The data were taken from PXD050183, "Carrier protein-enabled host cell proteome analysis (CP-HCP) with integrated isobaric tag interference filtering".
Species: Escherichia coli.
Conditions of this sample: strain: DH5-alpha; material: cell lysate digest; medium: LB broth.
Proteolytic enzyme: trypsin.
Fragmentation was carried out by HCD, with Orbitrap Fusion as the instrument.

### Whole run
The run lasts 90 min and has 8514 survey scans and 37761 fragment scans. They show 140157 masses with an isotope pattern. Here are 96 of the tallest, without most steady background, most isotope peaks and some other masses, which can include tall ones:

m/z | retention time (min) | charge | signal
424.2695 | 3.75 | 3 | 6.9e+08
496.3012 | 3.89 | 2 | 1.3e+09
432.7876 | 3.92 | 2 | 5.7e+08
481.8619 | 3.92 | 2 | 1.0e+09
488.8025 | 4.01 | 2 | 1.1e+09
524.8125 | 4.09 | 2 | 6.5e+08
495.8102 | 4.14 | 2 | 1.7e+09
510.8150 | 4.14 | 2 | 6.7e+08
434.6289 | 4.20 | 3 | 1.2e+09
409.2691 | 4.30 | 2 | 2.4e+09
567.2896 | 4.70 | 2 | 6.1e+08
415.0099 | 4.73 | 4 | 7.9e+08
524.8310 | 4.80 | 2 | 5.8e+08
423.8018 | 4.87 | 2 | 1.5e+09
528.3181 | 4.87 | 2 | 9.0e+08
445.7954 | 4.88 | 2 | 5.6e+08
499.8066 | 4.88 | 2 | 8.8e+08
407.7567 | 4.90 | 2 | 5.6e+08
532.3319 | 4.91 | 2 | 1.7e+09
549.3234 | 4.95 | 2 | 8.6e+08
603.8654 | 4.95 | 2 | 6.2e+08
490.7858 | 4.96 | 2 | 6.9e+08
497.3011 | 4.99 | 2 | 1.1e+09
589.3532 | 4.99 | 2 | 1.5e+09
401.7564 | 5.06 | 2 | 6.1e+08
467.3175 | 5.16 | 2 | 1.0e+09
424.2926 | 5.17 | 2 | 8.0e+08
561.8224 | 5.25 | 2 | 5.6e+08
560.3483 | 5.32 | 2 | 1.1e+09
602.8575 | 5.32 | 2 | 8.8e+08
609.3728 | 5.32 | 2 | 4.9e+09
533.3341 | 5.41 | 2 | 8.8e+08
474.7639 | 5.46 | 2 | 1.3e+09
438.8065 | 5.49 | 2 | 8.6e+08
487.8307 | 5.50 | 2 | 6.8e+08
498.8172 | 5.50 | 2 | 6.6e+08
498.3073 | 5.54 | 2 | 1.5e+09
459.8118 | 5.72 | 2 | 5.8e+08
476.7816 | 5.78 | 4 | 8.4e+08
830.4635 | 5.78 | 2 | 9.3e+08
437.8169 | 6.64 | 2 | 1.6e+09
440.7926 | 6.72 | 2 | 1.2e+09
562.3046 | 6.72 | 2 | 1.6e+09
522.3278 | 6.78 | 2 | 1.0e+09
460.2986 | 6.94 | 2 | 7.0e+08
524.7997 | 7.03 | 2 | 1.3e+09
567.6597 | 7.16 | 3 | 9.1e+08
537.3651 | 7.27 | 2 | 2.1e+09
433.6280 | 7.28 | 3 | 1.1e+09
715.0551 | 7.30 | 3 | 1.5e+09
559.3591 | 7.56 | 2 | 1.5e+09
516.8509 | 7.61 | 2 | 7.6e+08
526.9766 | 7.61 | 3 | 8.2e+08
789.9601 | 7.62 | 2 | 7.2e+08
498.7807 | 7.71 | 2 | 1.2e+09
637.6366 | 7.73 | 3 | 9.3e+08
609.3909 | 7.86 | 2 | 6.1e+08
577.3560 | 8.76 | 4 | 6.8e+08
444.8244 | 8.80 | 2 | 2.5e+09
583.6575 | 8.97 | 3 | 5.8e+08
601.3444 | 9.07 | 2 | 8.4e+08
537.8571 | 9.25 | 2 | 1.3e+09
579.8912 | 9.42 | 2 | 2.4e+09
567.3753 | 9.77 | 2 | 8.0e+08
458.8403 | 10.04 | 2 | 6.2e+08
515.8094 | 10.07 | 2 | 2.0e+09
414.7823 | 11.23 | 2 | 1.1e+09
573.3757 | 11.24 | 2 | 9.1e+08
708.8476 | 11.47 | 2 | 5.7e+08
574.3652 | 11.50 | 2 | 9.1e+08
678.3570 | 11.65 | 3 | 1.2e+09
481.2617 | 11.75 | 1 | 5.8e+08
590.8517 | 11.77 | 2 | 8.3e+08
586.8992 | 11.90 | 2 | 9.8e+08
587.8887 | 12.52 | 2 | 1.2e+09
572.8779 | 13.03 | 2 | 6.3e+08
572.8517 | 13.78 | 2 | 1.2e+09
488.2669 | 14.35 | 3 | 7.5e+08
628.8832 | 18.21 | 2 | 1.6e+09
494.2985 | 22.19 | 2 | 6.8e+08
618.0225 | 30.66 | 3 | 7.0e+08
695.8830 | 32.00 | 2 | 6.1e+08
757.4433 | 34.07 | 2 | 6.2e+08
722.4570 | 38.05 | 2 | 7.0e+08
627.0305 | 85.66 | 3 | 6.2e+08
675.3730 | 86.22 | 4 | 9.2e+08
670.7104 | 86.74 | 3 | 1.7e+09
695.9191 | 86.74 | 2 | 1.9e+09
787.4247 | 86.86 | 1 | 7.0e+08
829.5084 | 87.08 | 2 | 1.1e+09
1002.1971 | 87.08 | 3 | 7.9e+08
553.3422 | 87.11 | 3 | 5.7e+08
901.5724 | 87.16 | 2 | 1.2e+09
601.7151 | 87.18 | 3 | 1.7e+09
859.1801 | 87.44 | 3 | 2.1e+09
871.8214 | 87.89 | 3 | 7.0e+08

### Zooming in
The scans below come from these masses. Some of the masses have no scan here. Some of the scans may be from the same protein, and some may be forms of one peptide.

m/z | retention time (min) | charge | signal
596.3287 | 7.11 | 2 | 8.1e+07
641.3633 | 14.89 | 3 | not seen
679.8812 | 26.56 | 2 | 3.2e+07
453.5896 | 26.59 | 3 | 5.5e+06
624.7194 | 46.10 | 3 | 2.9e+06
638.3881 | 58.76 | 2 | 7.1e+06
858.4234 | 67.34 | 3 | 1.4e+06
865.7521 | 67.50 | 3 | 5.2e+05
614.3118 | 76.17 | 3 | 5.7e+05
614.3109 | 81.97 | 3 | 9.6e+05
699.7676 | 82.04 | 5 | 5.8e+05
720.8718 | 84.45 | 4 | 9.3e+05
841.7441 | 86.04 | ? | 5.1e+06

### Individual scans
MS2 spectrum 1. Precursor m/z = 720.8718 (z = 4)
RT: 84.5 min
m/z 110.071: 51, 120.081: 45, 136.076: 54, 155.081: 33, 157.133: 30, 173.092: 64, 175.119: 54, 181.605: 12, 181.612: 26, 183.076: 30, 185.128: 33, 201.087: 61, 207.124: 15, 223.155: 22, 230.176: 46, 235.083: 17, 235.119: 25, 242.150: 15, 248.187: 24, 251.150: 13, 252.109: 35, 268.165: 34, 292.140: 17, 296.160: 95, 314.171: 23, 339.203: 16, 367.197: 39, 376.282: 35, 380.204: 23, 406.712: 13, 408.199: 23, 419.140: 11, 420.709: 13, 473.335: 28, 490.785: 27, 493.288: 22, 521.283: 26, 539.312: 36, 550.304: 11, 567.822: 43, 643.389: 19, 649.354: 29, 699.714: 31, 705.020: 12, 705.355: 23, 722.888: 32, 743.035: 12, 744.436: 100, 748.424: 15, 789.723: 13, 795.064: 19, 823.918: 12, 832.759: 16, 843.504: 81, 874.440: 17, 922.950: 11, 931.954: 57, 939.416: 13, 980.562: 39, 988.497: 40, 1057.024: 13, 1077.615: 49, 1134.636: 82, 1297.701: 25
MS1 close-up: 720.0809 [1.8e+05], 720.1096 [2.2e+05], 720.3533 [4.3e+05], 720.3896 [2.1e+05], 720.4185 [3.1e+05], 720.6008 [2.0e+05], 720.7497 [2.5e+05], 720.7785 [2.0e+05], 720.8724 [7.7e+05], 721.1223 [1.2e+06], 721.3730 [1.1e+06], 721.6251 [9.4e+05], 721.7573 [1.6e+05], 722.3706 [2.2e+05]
Identified fragments:
175.119  y1 +R
643.389  y5
744.436  y6 +T
843.504  y7 +V
980.562  y8 +H
490.785  y8^2+
1077.615  y9 +P
539.312  y9^2+
1134.636  y10 +G
567.822  y10^2+
1297.701  y11 +Y
649.354  y11^2+
722.888  y12^2+ +F
823.918  y14^2+ +SD
874.440  y15^2+ +T
931.954  y16^2+ +D
988.497  y17^2+ +I
1057.024  y18^2+ +H
705.020  y18^3+
743.035  y19^3+ +N
795.064  y21^3+ +GV
832.759  y22^3+ +L
201.087  b2 +EA
314.171  b3 +L
922.950  y16-18^2+
183.076  b2-18
296.160  b3-18
367.197  b4-18
173.092  a2
155.081  internal-GP
157.133  internal-AL-28
185.128  internal-AL
207.124  internal-PH-28
223.155  internal-HI-28
235.119  internal-PH
242.150  internal-QI
251.150  internal-HI
252.109  internal-NH
292.140  internal-GPH
408.199  internal-GVNH
419.140  internal-DTSD
110.071  immonium H
120.081  immonium F
136.076  immonium Y
705.355  y18^3+ iso1
Suggested sequence: EALALGVNHIDTSDFYGPHVTNQIIR, 99%

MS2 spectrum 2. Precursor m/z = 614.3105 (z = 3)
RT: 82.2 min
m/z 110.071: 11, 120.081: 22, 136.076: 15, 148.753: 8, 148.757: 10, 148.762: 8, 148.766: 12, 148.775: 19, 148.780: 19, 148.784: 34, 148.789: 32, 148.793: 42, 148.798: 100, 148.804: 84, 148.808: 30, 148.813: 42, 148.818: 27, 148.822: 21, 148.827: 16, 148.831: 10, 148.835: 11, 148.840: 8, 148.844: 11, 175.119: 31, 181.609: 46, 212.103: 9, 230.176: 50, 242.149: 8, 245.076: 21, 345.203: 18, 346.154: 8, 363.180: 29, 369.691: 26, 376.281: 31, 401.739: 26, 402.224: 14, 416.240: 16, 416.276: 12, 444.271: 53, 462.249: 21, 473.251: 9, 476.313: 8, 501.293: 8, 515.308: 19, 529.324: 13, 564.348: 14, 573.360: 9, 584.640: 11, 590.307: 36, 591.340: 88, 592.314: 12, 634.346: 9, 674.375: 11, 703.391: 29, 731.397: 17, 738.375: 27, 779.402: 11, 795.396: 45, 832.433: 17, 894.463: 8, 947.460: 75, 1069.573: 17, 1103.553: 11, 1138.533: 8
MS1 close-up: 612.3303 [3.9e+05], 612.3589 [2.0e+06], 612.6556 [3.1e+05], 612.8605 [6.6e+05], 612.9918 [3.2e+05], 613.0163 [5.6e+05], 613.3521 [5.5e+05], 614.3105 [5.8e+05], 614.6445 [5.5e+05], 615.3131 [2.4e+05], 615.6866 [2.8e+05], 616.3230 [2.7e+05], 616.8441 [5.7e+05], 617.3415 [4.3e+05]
Identified fragments:
175.119  y1 +R
363.180  y3 +GM
462.249  y4 +V
590.307  y5 +Q
703.391  y6 +L
832.433  y7 +E
947.460  y8 +D
1103.553  y10 +GV
345.203  b1 +(+229.16)-D
444.271  b2 +V
591.340  b3 +F
738.375  b4 +M(+15.99)
795.396  b5 +G
894.463  b6 +V
1138.533  b8 +DE
346.154  y3-17
674.375  b4-64
731.397  b5-64
416.276  a2
120.081  immonium F
Suggested sequence: (+229.16)-DVFM(+15.99)GVDELQVGMR, 99%

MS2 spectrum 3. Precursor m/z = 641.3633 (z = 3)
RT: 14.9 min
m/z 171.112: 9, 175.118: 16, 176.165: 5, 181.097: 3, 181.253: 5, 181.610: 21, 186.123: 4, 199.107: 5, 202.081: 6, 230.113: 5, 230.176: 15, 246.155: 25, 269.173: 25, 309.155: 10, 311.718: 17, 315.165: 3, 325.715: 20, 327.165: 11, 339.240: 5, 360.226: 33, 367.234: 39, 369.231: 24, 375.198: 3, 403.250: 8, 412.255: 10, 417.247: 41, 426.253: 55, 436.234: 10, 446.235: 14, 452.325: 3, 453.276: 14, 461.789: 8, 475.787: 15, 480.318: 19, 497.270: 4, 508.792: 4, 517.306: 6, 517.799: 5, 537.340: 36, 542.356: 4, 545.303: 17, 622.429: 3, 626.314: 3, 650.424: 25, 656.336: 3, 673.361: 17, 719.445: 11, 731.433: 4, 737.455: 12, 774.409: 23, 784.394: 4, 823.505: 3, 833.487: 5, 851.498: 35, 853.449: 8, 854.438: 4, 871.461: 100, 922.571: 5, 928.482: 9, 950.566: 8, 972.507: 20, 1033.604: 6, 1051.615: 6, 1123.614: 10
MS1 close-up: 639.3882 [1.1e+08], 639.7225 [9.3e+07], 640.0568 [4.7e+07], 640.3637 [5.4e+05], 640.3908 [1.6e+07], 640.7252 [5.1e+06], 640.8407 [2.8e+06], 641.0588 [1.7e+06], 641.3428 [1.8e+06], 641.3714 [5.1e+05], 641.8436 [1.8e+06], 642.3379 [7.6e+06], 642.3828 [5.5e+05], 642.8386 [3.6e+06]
Identified fragments:
175.118  y1 +R
246.155  y2 +A
375.198  y3 +E
446.235  y4 +A
545.303  y5 +V
673.361  y6 +Q
774.409  y7 +T
871.461  y8 +P
436.234  y8^2+
972.507  y9 +T
367.234  b1 +(+229.16)-H
480.318  b2 +I
537.340  b3 +G
269.173  b3^2+
650.424  b4 +L
325.715  b4^2+
737.455  b5 +S
369.231  b5^2+
851.498  b6 +N
426.253  b6^2+
950.566  b7 +V
475.787  b7^2+
1051.615  b8 +T
656.336  y6-17
853.449  y8-18
854.438  y8-17
719.445  b5-18
360.226  b5-18^2+
833.487  b6-18
417.247  b6-18^2+
1033.604  b8-18
517.306  b8-18^2+
517.799  b8-17^2+
339.240  a1
452.325  a2
622.429  a4
823.505  a6
922.571  a7
171.112  internal-IG
181.097  internal-TP-18
199.107  internal-TP
202.081  internal-SN
230.113  internal-TQ
309.155  internal-PTQ-18
315.165  internal-LSN
327.165  internal-PTQ
497.270  internal-PTQVA
626.314  internal-PTQVAE
Suggested sequence: (+229.16)-HIGLSNVTPTQVAEAR, 99%

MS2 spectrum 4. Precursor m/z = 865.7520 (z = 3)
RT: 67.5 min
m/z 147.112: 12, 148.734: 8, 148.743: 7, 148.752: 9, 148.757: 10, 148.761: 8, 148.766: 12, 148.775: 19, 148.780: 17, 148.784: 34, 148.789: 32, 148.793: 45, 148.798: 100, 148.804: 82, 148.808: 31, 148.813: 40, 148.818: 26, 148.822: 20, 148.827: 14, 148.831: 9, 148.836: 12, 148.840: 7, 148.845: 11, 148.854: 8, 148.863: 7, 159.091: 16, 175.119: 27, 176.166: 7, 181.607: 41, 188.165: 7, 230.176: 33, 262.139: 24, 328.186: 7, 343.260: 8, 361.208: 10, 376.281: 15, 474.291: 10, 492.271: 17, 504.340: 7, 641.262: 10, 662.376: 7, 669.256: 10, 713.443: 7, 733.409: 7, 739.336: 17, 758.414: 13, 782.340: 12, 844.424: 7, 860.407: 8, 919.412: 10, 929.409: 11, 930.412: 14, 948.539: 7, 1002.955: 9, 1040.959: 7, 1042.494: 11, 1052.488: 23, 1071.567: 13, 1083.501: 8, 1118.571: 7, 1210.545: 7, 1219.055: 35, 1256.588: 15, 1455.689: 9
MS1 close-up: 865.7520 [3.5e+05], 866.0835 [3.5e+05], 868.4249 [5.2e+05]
Identified fragments:
175.119  y1 +R
758.414  y6
1455.689  y12
1002.955  y18^2+
1052.488  y19^2+ +V
492.271  b2 +(+229.16)-FD
662.376  b4 +VA
Suggested sequence: (+229.16)-FDVAVGANDAYGQYDENLVQR, carrying a sodium ion in place of a proton (+21.982 Da) at an undetermined site, 40%; other, 60%

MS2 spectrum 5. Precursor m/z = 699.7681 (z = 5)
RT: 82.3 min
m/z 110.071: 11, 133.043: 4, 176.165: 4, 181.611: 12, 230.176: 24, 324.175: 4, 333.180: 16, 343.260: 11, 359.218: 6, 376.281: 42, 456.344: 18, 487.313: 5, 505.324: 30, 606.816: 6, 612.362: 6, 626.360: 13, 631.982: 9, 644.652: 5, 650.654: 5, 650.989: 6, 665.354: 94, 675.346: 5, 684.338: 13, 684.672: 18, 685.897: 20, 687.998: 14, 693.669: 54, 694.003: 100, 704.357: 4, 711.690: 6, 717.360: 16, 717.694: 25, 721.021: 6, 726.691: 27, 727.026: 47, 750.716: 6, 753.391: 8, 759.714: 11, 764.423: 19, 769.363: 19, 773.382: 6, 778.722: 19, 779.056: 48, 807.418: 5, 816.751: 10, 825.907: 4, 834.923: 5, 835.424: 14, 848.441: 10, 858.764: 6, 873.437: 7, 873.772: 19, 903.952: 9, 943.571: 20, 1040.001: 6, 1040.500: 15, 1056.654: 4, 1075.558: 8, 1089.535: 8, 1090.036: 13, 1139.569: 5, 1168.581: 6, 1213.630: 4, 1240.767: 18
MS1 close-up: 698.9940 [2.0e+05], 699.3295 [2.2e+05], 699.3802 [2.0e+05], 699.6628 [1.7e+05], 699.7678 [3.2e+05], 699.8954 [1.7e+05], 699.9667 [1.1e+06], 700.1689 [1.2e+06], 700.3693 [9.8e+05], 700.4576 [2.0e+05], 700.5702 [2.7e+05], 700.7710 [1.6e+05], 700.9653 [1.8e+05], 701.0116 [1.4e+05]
Identified fragments:
376.281  y1 +K(+229.16)
505.324  y2 +E
665.354  y3 +C(+57.02)
333.180  y3^2+
764.423  y4 +V
807.418  y20^3+
359.218  b1 +(+229.16)-E
848.441  b5
1075.558  b7 +LN
606.816  b8^2+ +H
675.346  b9^2+ +H
753.391  b11^2+ +GV
834.923  b12^2+ +Y
650.654  b15^3+ +HSG
1040.001  b16^2+ +E
693.669  b16^3+
1089.535  b17^2+ +V
726.691  b17^3+
759.714  b18^3+ +V
778.722  b19^3+ +G
835.424  b21^3+ +LG
873.437  b22^3+ +N
487.313  y2-18
324.175  y3-18^2+
110.071  immonium H
133.043  immonium C(cam)
650.989  b15^3+ iso1
694.003  b16^3+ iso1
727.026  b17^3+ iso1
779.056  b19^3+ iso1
873.772  b22^3+ iso1
1040.500  b16^2+ iso1
1090.036  b17^2+ iso1
Suggested sequence: (+229.16)-EVFQDLNHHGVYHSGEVVGLGNLVC(+57.02)EK(+229.16), 99%

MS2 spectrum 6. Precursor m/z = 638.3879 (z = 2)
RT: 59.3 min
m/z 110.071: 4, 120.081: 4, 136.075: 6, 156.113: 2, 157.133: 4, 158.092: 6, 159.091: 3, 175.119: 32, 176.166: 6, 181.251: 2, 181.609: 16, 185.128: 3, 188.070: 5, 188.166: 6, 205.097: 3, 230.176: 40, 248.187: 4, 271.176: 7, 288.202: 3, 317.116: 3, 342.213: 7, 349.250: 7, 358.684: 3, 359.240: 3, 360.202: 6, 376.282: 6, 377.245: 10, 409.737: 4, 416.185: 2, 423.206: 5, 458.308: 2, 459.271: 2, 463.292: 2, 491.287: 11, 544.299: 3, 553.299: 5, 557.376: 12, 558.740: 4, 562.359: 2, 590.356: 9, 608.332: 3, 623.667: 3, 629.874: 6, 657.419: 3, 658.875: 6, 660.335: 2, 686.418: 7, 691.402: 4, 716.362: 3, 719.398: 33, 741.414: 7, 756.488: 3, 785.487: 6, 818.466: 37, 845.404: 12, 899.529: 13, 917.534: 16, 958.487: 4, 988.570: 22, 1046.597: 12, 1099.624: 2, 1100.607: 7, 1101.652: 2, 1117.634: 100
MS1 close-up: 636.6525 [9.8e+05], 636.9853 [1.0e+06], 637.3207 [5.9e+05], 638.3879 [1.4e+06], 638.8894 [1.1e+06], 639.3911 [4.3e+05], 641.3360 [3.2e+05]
Identified fragments:
175.119  y1 +R
288.202  y2 +I
359.240  y3 +A
458.308  y4 +V
557.376  y5 +V
686.418  y6 +E
785.487  y7 +V
899.529  y8 +N
377.245  b1 +(+229.16)-F
491.287  b2 +N
590.356  b3 +V
719.398  b4 +E
818.466  b5 +V
917.534  b6 +V
988.570  b7 +A
1101.652  b8 +I
158.092  y1-17
271.176  y2-17
342.213  y3-17
349.250  a1
463.292  a2
562.359  a3
691.402  a4
629.874  prec-17^2+
157.133  internal-AI-28
185.128  internal-AI
120.081  immonium F
Suggested sequence: (+229.16)-FNVEVVAIR, 99%

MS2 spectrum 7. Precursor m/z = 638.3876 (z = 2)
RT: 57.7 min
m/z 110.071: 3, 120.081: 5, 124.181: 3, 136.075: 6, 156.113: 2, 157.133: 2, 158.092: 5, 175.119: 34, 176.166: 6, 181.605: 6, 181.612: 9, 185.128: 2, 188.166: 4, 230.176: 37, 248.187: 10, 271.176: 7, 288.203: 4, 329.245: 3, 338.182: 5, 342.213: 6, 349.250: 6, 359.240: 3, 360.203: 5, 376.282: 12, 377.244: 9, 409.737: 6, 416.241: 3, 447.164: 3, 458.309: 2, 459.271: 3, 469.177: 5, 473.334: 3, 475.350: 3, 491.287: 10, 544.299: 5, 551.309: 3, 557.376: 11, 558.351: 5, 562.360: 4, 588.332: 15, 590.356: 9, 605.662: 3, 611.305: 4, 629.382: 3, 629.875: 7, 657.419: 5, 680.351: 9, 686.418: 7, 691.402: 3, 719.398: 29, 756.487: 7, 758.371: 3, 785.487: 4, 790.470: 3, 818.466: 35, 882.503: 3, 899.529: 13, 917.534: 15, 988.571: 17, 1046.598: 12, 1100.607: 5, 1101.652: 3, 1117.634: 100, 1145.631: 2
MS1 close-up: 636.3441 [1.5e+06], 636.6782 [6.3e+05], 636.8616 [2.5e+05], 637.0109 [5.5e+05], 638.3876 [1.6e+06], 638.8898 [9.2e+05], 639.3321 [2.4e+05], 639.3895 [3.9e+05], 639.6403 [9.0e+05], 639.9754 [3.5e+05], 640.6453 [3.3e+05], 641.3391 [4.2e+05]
Same precursor as scan 6, but 2 min earlier. Shared peaks include that scan's y1, y2, y3, y4, y5, y6, y7 and y8.
Identified fragments:
175.119  y1 +R
288.203  y2 +I
359.240  y3 +A
458.309  y4 +V
557.376  y5 +V
686.418  y6 +E
785.487  y7 +V
899.529  y8 +N
377.244  b1 +(+229.16)-F
491.287  b2 +N
590.356  b3 +V
719.398  b4 +E
818.466  b5 +V
917.534  b6 +V
988.571  b7 +A
1101.652  b8 +I
158.092  y1-17
271.176  y2-17
342.213  y3-17
882.503  y8-17
349.250  a1
562.360  a3
691.402  a4
790.470  a5
629.382  prec-18^2+
629.875  prec-17^2+
157.133  internal-AI-28
185.128  internal-AI
120.081  immonium F
Suggested sequence: (+229.16)-FNVEVVAIR, 99%

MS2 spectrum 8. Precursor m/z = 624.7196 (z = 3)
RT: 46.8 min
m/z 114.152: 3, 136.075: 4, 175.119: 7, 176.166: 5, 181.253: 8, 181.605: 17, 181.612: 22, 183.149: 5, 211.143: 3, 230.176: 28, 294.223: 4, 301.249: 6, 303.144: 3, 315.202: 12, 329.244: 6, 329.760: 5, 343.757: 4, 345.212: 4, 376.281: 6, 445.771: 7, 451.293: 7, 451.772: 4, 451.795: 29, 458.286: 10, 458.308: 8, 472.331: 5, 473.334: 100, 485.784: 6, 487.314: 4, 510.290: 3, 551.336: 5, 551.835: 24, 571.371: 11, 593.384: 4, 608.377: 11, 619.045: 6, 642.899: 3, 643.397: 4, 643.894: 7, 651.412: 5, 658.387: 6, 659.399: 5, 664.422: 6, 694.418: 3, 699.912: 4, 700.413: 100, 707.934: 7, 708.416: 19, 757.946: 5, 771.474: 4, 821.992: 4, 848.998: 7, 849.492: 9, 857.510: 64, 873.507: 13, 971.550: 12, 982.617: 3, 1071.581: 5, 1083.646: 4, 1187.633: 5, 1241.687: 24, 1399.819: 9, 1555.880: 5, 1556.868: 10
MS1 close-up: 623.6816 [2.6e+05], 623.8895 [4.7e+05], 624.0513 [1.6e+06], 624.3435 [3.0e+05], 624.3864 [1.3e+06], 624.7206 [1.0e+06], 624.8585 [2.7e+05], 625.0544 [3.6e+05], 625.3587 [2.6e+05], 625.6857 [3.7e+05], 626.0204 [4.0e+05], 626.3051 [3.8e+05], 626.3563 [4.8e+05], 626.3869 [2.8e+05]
Identified fragments:
376.281  y1 +K(+229.16)
473.334  y2 +P
659.399  y4 +AD
982.617  y7 +PLI
707.934  y10^2+ +IYR
329.244  b1 +(+229.16)-V
458.286  b2 +E
571.371  b3 +I
445.771  b5^2+ +YR
642.899  b9^2+
1399.819  b10 +D
700.413  b10^2+
873.507  b5-17
485.784  b6-17^2+
1083.646  b7-17
301.249  a1
619.045  prec-17^3+
136.075  immonium Y
643.397  b9^2+ iso1
Suggested sequence: (+229.16)-VEIYRPLIADPK(+229.16), 99%

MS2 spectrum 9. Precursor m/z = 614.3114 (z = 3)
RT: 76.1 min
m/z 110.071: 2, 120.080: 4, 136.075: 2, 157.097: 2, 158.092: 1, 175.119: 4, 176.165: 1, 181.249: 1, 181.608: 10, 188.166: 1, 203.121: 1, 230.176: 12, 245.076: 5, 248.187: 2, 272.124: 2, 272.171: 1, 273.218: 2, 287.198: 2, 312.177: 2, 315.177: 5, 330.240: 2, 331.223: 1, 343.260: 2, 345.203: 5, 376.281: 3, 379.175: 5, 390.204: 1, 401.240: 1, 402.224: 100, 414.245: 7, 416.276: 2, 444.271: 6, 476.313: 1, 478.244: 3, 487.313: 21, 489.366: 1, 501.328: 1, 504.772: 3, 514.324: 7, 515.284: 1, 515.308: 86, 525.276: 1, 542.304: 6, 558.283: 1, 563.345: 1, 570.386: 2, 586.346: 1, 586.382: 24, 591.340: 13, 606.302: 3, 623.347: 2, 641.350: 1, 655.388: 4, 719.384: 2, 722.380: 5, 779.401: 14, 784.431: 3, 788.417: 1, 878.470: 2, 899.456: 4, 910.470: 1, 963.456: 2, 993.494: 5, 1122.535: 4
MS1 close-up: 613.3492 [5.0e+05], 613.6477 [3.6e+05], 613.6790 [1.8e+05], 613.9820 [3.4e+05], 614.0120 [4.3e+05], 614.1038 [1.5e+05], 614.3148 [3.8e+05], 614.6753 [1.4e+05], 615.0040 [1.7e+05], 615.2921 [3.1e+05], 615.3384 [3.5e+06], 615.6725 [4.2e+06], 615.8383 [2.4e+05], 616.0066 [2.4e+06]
Same precursor as scan 2, but 6 min earlier. A modification may sit on another residue here, which would move the fragments between the two sites. The peaks in common include that scan's b1, b2, b3 and y1.
Identified fragments:
175.119  y1 +R
379.175  y3 +GM(+15.99)
478.244  y4 +V
606.302  y5 +Q
719.384  y6 +L
963.456  y8 +DE
345.203  b1 +(+229.16)-D
444.271  b2 +V
591.340  b3 +F
722.380  b4 +M
779.401  b5 +G
878.470  b6 +V
993.494  b7 +D
1122.535  b8 +E
158.092  y1-17
315.177  y3-64
414.245  y4-64
542.304  y5-64
655.388  y6-64
784.431  y7-64
899.456  y8-64
416.276  a2
563.345  a3
120.080  immonium F
Suggested sequence: (+229.16)-DVFMGVDELQVGM(+15.99)R, 99%

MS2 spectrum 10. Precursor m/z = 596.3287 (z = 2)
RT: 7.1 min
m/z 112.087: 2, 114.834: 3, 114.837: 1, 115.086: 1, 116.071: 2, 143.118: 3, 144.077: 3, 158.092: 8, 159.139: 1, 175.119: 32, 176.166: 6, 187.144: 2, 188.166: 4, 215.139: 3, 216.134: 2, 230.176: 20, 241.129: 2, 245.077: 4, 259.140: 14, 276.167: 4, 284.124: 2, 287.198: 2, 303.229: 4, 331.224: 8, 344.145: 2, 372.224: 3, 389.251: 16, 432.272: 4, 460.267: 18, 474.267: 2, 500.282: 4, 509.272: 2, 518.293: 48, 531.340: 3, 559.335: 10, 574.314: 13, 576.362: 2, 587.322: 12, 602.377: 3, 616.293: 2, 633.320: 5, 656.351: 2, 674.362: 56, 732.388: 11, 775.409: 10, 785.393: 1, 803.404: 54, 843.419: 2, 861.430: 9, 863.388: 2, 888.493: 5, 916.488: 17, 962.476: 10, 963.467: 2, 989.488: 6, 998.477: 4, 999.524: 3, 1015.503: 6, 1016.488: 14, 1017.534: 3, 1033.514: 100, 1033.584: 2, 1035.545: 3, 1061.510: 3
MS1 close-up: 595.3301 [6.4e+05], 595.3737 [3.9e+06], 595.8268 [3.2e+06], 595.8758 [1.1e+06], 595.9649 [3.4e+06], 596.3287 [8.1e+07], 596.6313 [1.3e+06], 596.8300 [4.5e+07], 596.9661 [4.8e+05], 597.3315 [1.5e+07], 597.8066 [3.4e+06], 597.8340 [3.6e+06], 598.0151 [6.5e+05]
Identified fragments:
175.119  y1 +R
276.167  y2 +T
389.251  y3 +L
518.293  y4 +E
633.320  y5 +D
732.388  y6 +V
861.430  y7 +E
331.224  b1 +(+229.16)-T
460.267  b2 +E
559.335  b3 +V
674.362  b4 +D
803.404  b5 +E
916.488  b6 +L
1017.534  b7 +T
158.092  y1-17
259.140  y2-17
372.224  y3-17
500.282  y4-18
616.293  y5-17
843.419  y7-18
656.351  b4-18
785.393  b5-18
999.524  b7-18
432.272  a2
531.340  a3
775.409  a5
888.493  a6
587.322  prec-18^2+
187.144  internal-LT-28
215.139  internal-LT
245.077  internal-DE
344.145  internal-EVD
112.087  immonium R-17
Suggested sequence: (+229.16)-TEVDELTR, 99%

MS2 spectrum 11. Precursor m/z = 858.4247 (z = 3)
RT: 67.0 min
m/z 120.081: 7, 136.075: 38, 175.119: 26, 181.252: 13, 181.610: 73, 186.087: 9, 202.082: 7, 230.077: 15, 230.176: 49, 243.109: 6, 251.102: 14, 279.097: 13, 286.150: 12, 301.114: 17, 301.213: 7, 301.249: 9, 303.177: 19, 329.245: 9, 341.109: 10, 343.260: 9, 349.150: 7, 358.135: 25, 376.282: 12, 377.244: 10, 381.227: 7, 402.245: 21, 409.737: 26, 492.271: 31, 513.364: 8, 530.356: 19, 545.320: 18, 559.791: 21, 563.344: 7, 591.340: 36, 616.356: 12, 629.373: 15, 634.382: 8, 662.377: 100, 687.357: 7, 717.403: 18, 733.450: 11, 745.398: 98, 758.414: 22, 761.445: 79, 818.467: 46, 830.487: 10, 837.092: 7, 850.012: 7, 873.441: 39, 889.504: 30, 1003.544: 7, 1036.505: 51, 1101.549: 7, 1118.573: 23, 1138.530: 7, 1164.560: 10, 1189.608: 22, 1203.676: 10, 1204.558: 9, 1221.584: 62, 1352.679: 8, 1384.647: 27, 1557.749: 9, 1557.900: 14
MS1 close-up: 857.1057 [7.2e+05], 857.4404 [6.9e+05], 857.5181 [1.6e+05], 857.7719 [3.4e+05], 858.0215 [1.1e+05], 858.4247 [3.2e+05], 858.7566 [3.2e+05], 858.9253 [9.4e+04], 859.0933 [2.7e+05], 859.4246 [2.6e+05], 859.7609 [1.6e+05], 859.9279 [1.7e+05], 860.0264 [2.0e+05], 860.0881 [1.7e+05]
Identified fragments:
175.119  y1 +R
303.177  y2 +Q
402.245  y3 +V
629.373  y5 +NL
758.414  y6 +E
873.441  y7 +D
1036.505  y8 +Y
1164.560  y9 +Q
1221.584  y10 +G
1384.647  y11 +Y
377.244  b1 +(+229.16)-F
492.271  b2 +D
591.340  b3 +V
662.377  b4 +A
761.445  b5 +V
818.467  b6 +G
889.504  b7 +A
1003.544  b8 +N
1118.573  b9 +D
1189.608  b10 +A
1352.679  b11 +Y
286.150  y2-17
1204.558  y10-17
1101.549  b9-17
563.344  a3
634.382  a4
733.450  a5
186.087  internal-AN
202.082  internal-ND-28
230.077  internal-ND
243.109  internal-GAN
251.102  internal-YD-28
279.097  internal-YD
301.114  internal-AND
349.150  internal-YGQ
358.135  internal-GAND
120.081  immonium F
136.075  immonium Y
Suggested sequence: (+229.16)-FDVAVGANDAYGQYDENLVQR, 99%

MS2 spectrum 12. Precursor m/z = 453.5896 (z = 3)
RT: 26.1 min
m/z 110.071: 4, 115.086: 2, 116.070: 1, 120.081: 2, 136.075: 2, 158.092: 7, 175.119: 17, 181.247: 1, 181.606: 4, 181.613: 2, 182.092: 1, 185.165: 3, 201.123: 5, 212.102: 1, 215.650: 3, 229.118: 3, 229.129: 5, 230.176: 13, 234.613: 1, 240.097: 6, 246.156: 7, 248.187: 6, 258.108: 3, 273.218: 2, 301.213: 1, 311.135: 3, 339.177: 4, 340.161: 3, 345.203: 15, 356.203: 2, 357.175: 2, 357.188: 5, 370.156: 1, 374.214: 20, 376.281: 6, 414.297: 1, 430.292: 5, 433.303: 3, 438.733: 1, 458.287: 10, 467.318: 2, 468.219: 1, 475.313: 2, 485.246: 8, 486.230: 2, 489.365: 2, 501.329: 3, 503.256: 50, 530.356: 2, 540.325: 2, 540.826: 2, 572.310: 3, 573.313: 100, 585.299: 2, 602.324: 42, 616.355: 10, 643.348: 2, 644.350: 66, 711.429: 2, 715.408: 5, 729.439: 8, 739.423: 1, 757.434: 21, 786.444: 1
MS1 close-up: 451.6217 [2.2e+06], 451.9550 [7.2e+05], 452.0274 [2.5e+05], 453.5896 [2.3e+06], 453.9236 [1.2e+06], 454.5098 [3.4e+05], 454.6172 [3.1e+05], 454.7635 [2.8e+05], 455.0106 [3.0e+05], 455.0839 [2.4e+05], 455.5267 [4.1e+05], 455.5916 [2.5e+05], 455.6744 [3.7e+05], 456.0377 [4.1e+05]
Identified fragments:
175.119  y1 +R
246.156  y2 +A
374.214  y3 +Q
503.256  y4 +E
602.324  y5 +V
715.408  y6 +L
786.444  y7 +A
644.350  b4
757.434  b5 +L
158.092  y1-17
229.129  y2-17
356.203  y3-18
357.188  y3-17
485.246  y4-18
486.230  y4-17
585.299  y5-17
739.423  b5-18
201.123  internal-ID-28
229.118  internal-ID
240.097  internal-EQ-18
258.108  internal-EQ
357.175  internal-VEQ
Suggested sequence: (+229.16)-DIDALVEQAR, 99%

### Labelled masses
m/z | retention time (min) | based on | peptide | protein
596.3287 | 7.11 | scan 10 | (+229.16)-TEVDELTR | ybeL
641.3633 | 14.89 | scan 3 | (+229.16)-HIGLSNVTPTQVAEAR | pdxI
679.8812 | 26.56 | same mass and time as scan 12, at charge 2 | (+229.16)-DIDALVEQAR | ybeL
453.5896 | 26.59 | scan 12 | (+229.16)-DIDALVEQAR | ybeL
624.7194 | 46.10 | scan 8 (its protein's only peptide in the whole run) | (+229.16)-VEIYRPLIADPK(+229.16) | yfjF (or a close relative) (rests on one peptide)
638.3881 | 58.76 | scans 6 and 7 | (+229.16)-FNVEVVAIR | slyD
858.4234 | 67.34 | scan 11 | (+229.16)-FDVAVGANDAYGQYDENLVQR | slyD
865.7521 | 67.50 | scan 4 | (+229.16)-FDVAVGANDAYGQYDENLVQR, carrying a sodium ion in place of a proton (+21.982 Da) at an undetermined site (only a guess) | slyD, if the peptide is right
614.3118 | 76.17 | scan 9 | (+229.16)-DVFMGVDELQVGM(+15.99)R | slyD
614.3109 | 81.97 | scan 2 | (+229.16)-DVFM(+15.99)GVDELQVGMR | slyD
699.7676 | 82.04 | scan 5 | (+229.16)-EVFQDLNHHGVYHSGEVVGLGNLVC(+57.02)EK(+229.16) | ybeL
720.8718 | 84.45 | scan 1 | EALALGVNHIDTSDFYGPHVTNQIIR | pdxI
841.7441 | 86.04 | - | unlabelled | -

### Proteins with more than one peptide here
- Scans 1 and 3: 2 peptides of Pyridoxine 4-dehydrogenase (pdxI, P25906). These scans cover residues 44-69 and 158-173 of its 286 residues.
- Scans 2, 6, 7, 9 and 11: 3 peptides of FKBP-type peptidyl-prolyl cis-trans isomerase SlyD (slyD, P0A9L1). These scans cover residues 58-78, 82-95 and 132-140 of its 196 residues. Scan 4 may belong here too.
- Scans 5, 10 and 12: 3 peptides of Uncharacterized protein YbeL (ybeL, P0AAU1). These scans cover residues 25-34, 46-53 and 103-129 of its 160 residues.